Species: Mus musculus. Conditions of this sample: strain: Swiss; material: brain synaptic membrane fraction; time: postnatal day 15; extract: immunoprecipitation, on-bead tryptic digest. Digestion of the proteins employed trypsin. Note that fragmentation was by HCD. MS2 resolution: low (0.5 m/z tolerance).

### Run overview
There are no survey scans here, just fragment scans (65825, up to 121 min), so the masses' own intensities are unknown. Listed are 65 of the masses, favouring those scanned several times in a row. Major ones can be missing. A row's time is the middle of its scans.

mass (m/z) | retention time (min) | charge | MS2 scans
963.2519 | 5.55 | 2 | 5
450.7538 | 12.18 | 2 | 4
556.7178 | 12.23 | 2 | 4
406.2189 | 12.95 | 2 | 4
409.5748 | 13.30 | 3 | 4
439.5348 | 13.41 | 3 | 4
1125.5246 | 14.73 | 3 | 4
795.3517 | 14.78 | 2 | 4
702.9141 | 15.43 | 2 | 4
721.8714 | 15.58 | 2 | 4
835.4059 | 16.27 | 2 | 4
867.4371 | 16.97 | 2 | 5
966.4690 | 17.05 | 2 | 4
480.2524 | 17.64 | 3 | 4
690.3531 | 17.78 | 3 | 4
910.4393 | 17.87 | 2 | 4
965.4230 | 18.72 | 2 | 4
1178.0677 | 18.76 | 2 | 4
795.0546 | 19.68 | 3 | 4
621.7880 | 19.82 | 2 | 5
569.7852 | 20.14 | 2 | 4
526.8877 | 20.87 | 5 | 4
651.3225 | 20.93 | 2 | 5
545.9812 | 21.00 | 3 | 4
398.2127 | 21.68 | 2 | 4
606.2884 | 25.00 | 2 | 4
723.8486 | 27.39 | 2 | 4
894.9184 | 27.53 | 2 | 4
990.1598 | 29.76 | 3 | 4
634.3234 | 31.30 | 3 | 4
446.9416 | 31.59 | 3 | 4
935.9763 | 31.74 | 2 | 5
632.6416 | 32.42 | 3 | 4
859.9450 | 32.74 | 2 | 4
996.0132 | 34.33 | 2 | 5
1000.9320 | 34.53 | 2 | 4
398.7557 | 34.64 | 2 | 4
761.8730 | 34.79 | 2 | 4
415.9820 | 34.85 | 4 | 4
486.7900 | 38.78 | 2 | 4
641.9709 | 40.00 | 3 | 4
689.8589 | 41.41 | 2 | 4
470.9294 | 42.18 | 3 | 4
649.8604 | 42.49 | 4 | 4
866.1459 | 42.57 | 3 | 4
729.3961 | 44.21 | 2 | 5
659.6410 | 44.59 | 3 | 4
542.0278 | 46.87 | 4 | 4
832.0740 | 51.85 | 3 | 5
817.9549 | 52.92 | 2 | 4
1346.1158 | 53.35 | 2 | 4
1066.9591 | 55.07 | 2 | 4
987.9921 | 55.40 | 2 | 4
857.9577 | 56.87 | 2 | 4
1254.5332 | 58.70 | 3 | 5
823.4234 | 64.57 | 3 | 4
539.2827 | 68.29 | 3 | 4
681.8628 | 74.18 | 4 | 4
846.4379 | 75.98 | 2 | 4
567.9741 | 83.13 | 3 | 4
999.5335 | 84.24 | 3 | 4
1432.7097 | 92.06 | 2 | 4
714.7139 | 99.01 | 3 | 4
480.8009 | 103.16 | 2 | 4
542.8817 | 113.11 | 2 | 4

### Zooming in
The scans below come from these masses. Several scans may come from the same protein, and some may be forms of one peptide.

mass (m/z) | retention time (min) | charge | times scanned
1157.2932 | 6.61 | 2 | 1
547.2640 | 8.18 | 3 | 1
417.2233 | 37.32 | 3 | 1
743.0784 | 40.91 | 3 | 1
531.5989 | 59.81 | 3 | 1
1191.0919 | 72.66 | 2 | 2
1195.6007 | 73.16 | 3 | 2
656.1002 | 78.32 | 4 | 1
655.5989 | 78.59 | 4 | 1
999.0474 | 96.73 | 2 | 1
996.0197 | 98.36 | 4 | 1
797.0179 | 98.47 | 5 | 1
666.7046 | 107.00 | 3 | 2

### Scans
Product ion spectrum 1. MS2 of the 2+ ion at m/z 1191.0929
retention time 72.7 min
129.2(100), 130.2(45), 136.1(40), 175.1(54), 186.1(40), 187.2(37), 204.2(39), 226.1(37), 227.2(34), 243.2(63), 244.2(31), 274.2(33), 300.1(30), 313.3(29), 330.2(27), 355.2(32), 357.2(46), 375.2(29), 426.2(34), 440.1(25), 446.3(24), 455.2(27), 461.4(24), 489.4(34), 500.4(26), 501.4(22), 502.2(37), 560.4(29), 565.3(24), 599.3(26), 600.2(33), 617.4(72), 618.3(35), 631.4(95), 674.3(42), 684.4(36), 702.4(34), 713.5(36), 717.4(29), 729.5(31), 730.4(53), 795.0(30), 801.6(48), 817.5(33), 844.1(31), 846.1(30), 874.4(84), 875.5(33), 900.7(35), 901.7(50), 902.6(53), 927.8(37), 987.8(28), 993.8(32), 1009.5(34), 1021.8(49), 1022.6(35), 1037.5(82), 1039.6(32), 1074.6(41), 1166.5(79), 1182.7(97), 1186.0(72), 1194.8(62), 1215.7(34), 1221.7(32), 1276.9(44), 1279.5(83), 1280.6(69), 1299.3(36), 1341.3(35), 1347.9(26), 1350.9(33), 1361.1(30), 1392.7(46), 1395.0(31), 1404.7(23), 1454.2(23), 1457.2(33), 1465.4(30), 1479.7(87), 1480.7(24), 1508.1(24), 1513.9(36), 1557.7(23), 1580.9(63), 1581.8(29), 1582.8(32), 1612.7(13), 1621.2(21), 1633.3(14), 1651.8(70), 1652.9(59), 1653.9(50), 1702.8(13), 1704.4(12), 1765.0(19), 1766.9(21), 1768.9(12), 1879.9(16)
Leading candidate: KNQMDIATSLLEYGADANAVTR [firm, 99%]
Ions assigned: 631.4 = y6; 1479.7 = y14; 874.4 = y9; 1279.5 = y12; 1037.5 = y10; 1166.5 = y11; 617.4 = b5; 1651.8 = y16; 1280.6 = y12 M+1; 1580.9 = y15; 243.2 = b2; 1652.9 = y16 M+1; 175.1 = y1; 902.6 = b8; 730.4 = b6; 801.6 = b7; 1392.7 = y13; 136.1 = imm(Y); 226.1 = b2-NH3; 502.2 = b4; 618.3 = b5 M+1; 1215.7 = b11; 600.2 = b5-NH3; 875.5 = y9 M+1; 817.5 = y8; 375.2 = y3; 560.4 = y5; 1581.8 = y15 M+1; 599.3 = b5-H2O; 1480.7 = y14 M+1; 446.3 = y4; 1765.0 = y17; 1879.9 = y18

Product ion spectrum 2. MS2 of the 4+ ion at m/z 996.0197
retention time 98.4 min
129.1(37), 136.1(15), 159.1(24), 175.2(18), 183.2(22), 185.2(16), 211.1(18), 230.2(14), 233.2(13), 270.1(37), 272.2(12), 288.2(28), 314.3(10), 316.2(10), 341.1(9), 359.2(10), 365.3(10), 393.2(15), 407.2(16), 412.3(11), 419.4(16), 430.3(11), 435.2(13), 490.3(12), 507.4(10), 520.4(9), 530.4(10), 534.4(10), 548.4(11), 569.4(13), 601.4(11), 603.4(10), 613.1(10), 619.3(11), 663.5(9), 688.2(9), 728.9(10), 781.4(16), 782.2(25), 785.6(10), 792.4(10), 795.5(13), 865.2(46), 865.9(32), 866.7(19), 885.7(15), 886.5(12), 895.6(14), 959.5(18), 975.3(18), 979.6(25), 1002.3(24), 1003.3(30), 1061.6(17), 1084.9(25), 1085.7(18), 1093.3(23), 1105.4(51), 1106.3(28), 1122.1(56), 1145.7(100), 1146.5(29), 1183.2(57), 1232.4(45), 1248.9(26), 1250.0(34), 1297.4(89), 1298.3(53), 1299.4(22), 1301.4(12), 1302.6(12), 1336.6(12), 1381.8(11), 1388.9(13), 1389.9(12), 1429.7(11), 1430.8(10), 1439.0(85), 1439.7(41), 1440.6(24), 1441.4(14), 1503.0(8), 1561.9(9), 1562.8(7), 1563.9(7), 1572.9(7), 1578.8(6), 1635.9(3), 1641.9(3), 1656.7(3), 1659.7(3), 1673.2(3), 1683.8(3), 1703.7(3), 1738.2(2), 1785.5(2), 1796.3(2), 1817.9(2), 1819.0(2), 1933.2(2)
Leading candidate: SSLFLASSALKPSVPSSLSSSQEILKDVAEMKEDLMR [firm, 99%]
Ions assigned: 1145.7 = b23++ or y32+++; 1297.4 = y23++; 1439.0 = y26++; 1183.2 = y33+++; 1122.1 = y9; 1105.4 = b11 or y19++; 865.2 = y23+++; 1250.0 = b25-H2O++; 1248.9 = y22++; 1002.3 = y27+++; 959.5 = y26+++ or b10-H2O; 1061.6 = y18++; 1336.6 = y11; 619.3 = b6; 688.2 = b7-H2O; 1503.0 = y27++; 1572.9 = b16

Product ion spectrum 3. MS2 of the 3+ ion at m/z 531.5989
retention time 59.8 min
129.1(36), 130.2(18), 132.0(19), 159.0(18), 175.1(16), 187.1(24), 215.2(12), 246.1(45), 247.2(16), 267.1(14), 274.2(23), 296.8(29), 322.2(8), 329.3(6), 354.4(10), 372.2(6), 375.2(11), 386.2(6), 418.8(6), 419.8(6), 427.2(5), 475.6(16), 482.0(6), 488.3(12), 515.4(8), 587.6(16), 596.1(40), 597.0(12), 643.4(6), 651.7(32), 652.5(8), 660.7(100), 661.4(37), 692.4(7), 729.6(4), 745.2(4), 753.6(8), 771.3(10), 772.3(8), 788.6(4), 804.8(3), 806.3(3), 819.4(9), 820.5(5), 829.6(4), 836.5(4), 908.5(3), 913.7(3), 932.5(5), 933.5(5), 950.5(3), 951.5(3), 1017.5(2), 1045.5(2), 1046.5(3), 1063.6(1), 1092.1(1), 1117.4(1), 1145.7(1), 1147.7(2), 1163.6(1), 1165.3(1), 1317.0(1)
Leading candidate: SWEQLLEDNRFR [firm, 99%]
Ions assigned: 660.7 = y10++; 246.1 = a2; 596.1 = y9++; 296.8 = y4++; 274.2 = b2; 159.0 = imm(W); 475.6 = y7++; 175.1 = y1; 375.2 = a3; 354.4 = y5++; 819.4 = y6-NH3; 753.6 = y11++; 322.2 = y2; 418.8 = y6++; 932.5 = y7-NH3; 820.5 = y6-NH3 M+1; 836.5 = y6

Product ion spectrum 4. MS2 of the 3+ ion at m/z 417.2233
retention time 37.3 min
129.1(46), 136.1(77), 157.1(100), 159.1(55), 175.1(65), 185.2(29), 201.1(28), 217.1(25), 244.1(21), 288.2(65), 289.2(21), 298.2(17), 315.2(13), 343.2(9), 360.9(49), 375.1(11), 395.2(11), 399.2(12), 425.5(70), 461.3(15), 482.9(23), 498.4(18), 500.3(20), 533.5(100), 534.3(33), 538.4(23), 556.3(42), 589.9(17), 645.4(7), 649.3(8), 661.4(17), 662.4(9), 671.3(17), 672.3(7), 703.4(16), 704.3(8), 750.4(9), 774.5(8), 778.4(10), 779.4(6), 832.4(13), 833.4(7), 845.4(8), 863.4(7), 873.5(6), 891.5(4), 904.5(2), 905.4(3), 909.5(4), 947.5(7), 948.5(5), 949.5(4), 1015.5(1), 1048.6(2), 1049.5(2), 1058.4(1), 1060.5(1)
Leading candidate: ALTDEFRELR [firm, 99%]
Ions assigned: 533.5 = y8++; 157.1 = a2 or y1-H2O; 425.5 = y6++; 175.1 = y1; 288.2 = y2; 360.9 = y5++; 556.3 = y4-NH3; 185.2 = b2; 201.1 = b4++; 538.4 = b9++; 482.9 = y7++; 589.9 = y9++; 703.4 = y5-NH3; 832.4 = y6-NH3; 399.2 = y3-H2O; 704.3 = y5-NH3 M+1; 947.5 = y7-NH3; 948.5 = y7-NH3 M+1

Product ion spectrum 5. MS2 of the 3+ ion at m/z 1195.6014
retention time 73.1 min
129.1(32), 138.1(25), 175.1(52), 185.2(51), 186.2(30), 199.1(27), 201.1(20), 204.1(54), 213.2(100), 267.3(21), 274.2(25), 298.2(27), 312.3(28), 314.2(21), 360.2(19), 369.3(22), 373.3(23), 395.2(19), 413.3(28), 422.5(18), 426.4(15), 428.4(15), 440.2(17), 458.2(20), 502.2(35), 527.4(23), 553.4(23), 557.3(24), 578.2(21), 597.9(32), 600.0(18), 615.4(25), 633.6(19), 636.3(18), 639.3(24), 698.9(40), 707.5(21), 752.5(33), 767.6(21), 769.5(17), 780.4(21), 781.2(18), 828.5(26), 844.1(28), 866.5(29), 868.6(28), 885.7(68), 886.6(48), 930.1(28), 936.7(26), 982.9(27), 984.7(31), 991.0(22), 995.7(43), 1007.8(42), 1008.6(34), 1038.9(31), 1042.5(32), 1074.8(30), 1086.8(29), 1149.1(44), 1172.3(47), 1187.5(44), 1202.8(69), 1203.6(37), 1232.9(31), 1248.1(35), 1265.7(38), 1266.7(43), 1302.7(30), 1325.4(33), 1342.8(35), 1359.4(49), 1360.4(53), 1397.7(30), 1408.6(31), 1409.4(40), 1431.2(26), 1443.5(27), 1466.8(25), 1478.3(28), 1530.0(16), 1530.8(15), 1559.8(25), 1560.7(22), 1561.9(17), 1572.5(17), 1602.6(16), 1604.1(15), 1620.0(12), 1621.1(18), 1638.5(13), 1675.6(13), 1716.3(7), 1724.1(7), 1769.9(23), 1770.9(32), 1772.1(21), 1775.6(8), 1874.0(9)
Leading candidate: VLVTNGANVNAQSQNGFTPLYMAAQENHLEVVR [firm, 99%]
Ions assigned: 213.2 = b2; 1202.8 = y21++; 885.7 = y15++; 1360.4 = b26++; 175.1 = y1; 185.2 = a2; 1359.4 = y24++; 995.7 = y8; 1266.7 = y22++; 698.9 = y12++ or b14++; 1265.7 = y11; 502.2 = y4; 752.5 = y6; 597.9 = y10++; 1408.6 = y25++; 866.5 = y7; 312.3 = b3; 413.3 = b4; 868.6 = b9 or y23+++; 274.2 = y2; 615.4 = y5; 1559.8 = y13; 527.4 = b5; 373.3 = y3; 1769.9 = y15; 1560.7 = y13 M+1; 780.4 = y13++; 633.6 = y11++; 395.2 = b4-H2O; 769.5 = b8; 1530.0 = y28++

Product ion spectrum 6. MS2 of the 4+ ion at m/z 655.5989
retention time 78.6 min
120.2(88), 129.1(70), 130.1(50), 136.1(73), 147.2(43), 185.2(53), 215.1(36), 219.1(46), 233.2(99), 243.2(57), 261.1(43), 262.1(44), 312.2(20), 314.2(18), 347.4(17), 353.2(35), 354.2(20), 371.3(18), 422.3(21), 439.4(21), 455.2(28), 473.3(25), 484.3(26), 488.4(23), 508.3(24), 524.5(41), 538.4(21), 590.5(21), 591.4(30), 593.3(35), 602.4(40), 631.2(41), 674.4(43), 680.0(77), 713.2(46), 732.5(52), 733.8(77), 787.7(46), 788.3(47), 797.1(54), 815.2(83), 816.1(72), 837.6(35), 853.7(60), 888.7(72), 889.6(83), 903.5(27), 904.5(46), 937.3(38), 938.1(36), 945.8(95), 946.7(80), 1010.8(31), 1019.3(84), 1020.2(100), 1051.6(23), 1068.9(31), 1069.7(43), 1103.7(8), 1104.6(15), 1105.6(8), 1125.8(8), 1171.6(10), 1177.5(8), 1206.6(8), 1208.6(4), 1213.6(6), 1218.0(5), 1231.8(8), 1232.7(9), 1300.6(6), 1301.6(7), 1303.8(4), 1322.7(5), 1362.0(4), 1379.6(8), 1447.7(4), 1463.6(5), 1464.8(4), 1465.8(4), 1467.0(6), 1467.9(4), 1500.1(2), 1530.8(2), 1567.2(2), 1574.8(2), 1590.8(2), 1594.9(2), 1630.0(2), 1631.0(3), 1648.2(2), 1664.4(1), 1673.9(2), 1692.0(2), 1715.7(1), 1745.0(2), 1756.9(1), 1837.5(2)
Leading candidate: GGQQLVFNFYSFKENRLPFSIK [firm, 99%]
Ions assigned: 945.8 = y15++; 120.2 = imm(F); 1019.3 = y16++; 815.2 = y13++; 680.0 = y16+++; 733.8 = y12++; 136.1 = imm(Y); 888.7 = y14++; 129.1 = y1-H2O; 243.2 = b3; 787.7 = b20+++; 147.2 = y1; 215.1 = a3; 1068.9 = y17++; 591.4 = y5; 484.3 = b5; 371.3 = b4; 347.4 = y3; 1171.6 = b20-H2O++; 1103.7 = y9; 1231.8 = y10; 1447.7 = y12-H2O

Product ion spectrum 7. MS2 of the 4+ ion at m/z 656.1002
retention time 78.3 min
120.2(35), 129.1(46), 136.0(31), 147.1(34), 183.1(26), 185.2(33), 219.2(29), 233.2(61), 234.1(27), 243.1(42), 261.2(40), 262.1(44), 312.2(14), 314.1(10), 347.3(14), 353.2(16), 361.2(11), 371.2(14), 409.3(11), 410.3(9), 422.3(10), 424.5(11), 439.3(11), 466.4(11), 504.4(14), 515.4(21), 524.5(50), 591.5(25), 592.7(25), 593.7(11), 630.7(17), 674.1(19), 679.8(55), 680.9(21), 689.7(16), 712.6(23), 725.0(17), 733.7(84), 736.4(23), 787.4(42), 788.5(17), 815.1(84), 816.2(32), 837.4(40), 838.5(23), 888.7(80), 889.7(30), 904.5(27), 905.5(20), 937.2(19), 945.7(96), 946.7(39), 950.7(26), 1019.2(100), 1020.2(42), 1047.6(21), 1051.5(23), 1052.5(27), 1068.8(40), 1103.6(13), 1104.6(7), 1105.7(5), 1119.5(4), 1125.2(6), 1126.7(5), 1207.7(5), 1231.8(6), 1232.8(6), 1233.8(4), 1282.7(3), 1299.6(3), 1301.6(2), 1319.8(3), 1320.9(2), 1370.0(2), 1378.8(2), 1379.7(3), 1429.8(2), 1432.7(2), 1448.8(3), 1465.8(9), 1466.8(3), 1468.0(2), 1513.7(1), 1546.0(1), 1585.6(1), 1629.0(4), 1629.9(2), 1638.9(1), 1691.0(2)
Leading candidate: GGQQLVFNFYSFKENRLPFSIK at M+2 [firm, 99%]
Ions assigned: 1019.2 = y16++; 945.7 = y15++; 733.7 = y12++; 815.1 = y13++; 888.7 = y14++; 679.8 = y16+++; 129.1 = y1-H2O; 243.1 = b3; 787.4 = b20+++ or y19-H2O+++; 1068.8 = y17++; 120.2 = imm(F); 147.1 = y1; 136.0 = imm(Y); 592.7 = y14+++; 591.5 = y5; 630.7 = y15+++; 353.2 = b4-H2O or y6++; 689.7 = y11++; 347.3 = y3; 371.2 = b4; 1103.6 = y9; 1465.8 = y12; 1104.6 = y9 M+1; 1231.8 = y10; 1125.2 = y18++; 1232.8 = y10 M+1; 1629.0 = y13; 1466.8 = y12 M+1; 1448.8 = y12-NH3; 1629.9 = y13 M+1; 1378.8 = y11

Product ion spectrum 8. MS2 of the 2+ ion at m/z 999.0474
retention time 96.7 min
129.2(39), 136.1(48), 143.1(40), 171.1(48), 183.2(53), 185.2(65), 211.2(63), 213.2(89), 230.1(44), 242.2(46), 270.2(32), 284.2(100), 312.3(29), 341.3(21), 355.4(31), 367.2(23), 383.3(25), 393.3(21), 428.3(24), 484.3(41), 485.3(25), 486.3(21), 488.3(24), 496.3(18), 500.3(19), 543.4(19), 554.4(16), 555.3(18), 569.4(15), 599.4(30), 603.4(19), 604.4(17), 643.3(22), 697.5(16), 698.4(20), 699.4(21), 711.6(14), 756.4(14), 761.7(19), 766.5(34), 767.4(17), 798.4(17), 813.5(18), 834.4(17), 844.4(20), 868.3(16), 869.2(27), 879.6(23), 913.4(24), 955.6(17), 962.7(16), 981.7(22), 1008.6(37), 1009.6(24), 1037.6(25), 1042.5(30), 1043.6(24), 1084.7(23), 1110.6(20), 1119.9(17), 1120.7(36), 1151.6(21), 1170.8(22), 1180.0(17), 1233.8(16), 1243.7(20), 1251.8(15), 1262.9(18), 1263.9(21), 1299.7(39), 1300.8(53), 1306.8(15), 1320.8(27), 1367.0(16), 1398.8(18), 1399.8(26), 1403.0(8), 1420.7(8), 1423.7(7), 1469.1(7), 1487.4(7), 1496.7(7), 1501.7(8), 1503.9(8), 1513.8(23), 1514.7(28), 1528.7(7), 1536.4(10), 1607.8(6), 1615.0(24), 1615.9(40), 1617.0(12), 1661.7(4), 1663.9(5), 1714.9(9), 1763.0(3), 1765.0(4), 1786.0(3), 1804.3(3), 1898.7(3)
Leading candidate: VLAVTDVGSLYLYDLEVK [firm, 99%]
Ions assigned: 284.2 = b3; 213.2 = b2; 185.2 = a2; 136.1 = imm(Y); 484.3 = b5; 129.2 = y1-H2O; 1299.7 = y11; 766.5 = y6; 355.4 = a4; 599.4 = b6; 1042.5 = y8; 383.3 = b4; 488.3 = y4; 1043.6 = y8 M+1; 1615.0 = y14; 879.6 = y7; 1513.8 = y13; 698.4 = b7; 603.4 = y5; 1398.8 = y12; 955.6 = b10; 767.4 = y6 M+1; 1496.7 = y13-NH3

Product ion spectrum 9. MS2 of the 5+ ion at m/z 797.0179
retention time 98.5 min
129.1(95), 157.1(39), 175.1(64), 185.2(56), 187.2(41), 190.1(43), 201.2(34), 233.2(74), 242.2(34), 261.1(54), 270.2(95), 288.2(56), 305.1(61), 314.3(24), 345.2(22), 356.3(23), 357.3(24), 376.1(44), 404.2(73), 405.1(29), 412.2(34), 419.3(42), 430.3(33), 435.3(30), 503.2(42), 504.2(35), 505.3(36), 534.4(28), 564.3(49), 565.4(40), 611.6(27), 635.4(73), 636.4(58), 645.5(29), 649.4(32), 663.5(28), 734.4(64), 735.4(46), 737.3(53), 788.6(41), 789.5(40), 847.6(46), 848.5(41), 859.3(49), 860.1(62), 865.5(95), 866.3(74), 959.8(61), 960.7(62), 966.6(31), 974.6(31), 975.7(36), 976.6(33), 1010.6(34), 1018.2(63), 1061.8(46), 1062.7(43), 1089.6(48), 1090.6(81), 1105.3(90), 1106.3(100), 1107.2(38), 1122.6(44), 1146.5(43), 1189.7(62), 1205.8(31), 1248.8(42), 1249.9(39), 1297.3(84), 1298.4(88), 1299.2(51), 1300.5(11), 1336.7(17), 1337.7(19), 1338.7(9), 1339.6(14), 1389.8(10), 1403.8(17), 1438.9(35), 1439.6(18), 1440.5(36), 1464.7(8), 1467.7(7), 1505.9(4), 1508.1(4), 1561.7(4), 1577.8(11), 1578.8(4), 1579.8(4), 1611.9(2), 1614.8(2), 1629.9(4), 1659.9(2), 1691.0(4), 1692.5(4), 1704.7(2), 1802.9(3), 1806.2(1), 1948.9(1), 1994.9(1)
The same neutral mass as scan 2, in a different charge state and at about the same time. Recurring here: that scan's y9, y11, y18++, y22++, y23++, y23+++ and y26++.
Leading candidate: SSLFLASSALKPSVPSSLSSSQEILKDVAEMKEDLMR [firm, 99%]
Ions assigned: 865.5 = y23+++; 1105.3 = y19++; 1297.3 = y23++; 175.1 = y1 or b2; 959.8 = y26+++; 288.2 = b3; 737.3 = y19+++; 1061.8 = y18++; 1122.6 = y9; 1146.5 = b23++; 1248.8 = y22++; 419.3 = y3; 157.1 = y1-H2O or b2-H2O; 1438.9 = y26++; 435.3 = b4; 645.5 = b13++ or y5-H2O; 663.5 = y5; 534.4 = y4; 611.6 = y10++; 1337.7 = y24-H2O++; 1336.7 = y11; 1577.8 = y13; 1464.7 = y12; 1467.7 = b15-H2O; 1578.8 = y13 M+1; 1691.0 = y14; 1802.9 = y15-NH3; 1659.9 = b17

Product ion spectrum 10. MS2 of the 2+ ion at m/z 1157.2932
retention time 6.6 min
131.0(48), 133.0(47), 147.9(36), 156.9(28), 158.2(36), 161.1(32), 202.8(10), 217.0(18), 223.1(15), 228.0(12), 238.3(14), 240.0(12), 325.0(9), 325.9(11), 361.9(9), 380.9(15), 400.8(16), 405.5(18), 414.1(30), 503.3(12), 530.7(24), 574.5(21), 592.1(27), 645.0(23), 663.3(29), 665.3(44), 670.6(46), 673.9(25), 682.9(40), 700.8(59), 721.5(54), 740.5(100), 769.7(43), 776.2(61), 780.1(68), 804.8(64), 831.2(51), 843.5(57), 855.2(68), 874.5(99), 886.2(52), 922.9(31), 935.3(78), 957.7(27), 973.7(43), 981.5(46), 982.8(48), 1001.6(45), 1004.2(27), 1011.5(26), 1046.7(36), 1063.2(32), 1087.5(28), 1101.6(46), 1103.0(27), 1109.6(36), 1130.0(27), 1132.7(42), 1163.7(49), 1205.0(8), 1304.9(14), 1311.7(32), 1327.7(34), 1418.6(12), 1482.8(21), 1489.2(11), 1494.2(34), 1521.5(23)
Leading candidate: unidentified

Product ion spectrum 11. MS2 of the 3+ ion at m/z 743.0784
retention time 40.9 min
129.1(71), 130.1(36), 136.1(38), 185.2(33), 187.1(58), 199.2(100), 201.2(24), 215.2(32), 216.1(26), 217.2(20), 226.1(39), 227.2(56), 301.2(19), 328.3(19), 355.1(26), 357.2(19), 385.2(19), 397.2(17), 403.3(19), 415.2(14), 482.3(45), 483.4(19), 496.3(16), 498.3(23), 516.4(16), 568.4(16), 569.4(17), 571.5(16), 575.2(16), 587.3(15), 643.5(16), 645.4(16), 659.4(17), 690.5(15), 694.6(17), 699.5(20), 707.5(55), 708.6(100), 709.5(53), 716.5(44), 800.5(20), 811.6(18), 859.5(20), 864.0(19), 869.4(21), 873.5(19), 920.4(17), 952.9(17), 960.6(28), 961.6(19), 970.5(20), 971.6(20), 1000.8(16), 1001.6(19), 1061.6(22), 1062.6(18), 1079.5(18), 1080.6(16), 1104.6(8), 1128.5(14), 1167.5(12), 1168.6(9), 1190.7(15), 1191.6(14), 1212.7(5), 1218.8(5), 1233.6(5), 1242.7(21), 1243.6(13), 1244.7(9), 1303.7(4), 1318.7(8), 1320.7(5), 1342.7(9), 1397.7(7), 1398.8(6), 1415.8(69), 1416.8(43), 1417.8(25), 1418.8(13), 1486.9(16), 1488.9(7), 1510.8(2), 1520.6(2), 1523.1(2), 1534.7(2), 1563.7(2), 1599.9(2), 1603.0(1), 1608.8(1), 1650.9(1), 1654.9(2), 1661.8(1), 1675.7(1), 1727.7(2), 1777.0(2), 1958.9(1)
Leading candidate: IITNGELAPQETTITEIKQK [firm, 99%]
Ions assigned: 708.6 = y12++; 199.2 = a2; 129.1 = y1-H2O; 1415.8 = y12; 227.2 = b2; 482.3 = b5-NH3; 1416.8 = y12 M+1; 960.6 = y8; 498.3 = y4-H2O; 1061.6 = y9; 699.5 = y12-H2O++ or y19-H2O+++; 859.5 = y7; 800.5 = y14++; 385.2 = y3-H2O; 328.3 = b3; 961.6 = y8 M+1; 483.4 = b5-NH3 M+1; 403.3 = y3; 1062.6 = y9 M+1; 645.4 = y5; 1486.9 = y13; 496.3 = y13+++; 516.4 = y4; 1190.7 = y10; 1191.6 = y10 M+1; 1318.7 = y11; 1397.7 = y12-H2O; 1398.8 = y12-H2O M+1; 1599.9 = y14

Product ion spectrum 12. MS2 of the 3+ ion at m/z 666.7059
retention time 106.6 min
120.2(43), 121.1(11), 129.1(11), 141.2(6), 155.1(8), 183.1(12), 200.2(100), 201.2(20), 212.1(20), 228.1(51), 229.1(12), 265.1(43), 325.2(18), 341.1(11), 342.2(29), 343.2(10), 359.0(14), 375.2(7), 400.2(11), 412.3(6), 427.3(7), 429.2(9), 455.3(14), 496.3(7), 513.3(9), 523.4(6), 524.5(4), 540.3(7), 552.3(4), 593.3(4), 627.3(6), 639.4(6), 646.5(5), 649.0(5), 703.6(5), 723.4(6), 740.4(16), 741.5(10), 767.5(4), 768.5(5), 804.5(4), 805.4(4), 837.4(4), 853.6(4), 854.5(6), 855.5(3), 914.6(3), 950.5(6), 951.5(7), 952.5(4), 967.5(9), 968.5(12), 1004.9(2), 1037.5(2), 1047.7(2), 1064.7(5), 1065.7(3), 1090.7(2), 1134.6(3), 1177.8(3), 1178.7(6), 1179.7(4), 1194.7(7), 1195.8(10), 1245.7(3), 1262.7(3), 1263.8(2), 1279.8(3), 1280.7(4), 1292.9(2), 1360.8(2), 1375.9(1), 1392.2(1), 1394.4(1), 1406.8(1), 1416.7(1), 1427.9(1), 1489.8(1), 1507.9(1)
Leading candidate: NINIGDLNIKVPNLSQFV [firm, 99%]
Ions assigned: 200.2 = a2; 228.1 = b2; 265.1 = y2; 120.2 = imm(F); 342.2 = b3; 325.2 = b3-NH3; 740.4 = b7; 455.3 = b4; 967.5 = b9; 375.2 = y3-H2O; 1194.7 = b11; 427.3 = a4; 723.4 = b7-NH3; 950.5 = b9-NH3; 854.5 = b8; 627.3 = b6; 646.5 = b12++; 703.6 = b13++; 804.5 = y7; 593.3 = y5; 837.4 = b8-NH3; 855.5 = b8 M+1

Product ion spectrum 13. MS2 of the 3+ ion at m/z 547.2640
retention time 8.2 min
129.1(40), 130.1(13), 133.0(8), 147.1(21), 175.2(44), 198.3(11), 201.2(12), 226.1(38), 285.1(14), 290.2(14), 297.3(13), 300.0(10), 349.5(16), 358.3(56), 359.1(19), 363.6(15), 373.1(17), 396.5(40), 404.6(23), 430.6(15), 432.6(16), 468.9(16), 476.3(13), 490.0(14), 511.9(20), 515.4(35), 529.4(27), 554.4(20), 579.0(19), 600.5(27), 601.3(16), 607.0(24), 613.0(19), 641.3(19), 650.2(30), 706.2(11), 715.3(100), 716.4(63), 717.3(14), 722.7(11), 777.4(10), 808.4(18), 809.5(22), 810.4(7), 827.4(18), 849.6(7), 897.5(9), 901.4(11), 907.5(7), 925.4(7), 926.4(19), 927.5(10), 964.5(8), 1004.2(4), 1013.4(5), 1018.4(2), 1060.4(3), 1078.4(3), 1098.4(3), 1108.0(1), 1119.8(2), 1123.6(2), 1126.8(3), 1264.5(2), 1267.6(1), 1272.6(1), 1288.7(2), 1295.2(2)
Leading candidate: QRGPDGQSVPQAEDR [firm, 99%]
Ions assigned: 715.3 = y6; 358.3 = y6++; 175.2 = y1; 515.4 = y9++; 650.2 = y12++; 554.4 = b5; 511.9 = b10++; 808.4 = b8-H2O; 285.1 = b2; 290.2 = y2; 901.4 = y8; 907.5 = b9-H2O; 925.4 = b9

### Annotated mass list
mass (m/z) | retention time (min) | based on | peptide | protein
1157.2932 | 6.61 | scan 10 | unassigned | -
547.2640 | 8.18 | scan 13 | QRGPDGQSVPQAEDR | Ank3
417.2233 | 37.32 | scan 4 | ALTDEFRELR | Fads1
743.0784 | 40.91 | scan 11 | IITNGELAPQETTITEIKQK | Ak5
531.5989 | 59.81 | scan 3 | SWEQLLEDNRFR | Wdr6
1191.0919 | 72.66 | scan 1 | KNQMDIATSLLEYGADANAVTR | Ank3
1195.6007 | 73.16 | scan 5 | VLVTNGANVNAQSQNGFTPLYMAAQENHLEVVR | Ank3
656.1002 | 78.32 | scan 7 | GGQQLVFNFYSFKENRLPFSIK at M+2 | Ank3
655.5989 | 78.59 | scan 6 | GGQQLVFNFYSFKENRLPFSIK | Ank3
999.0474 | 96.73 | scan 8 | VLAVTDVGSLYLYDLEVK | Wdr6
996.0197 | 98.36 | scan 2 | SSLFLASSALKPSVPSSLSSSQEILKDVAEMKEDLMR | Ank3
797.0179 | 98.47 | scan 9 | SSLFLASSALKPSVPSSLSSSQEILKDVAEMKEDLMR | Ank3
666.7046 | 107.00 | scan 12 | NINIGDLNIKVPNLSQFV | Ap3s2

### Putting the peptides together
- Scans 1, 2, 5, 6, 7, 9 and 13: 5 peptides of 480-kDa ankyrinG (Ank3, W6PPR4). These scans cover residues 125-157, 641-662, 1379-1400, 1877-1913 and 2640-2654 of its 4332 residues.
- Scans 3 and 8: 2 peptides of tRNA (34-2'-O)-methyltransferase regulator WDR6 (Wdr6, Q99ME2). These scans cover residues 362-391 of its 1125 residues.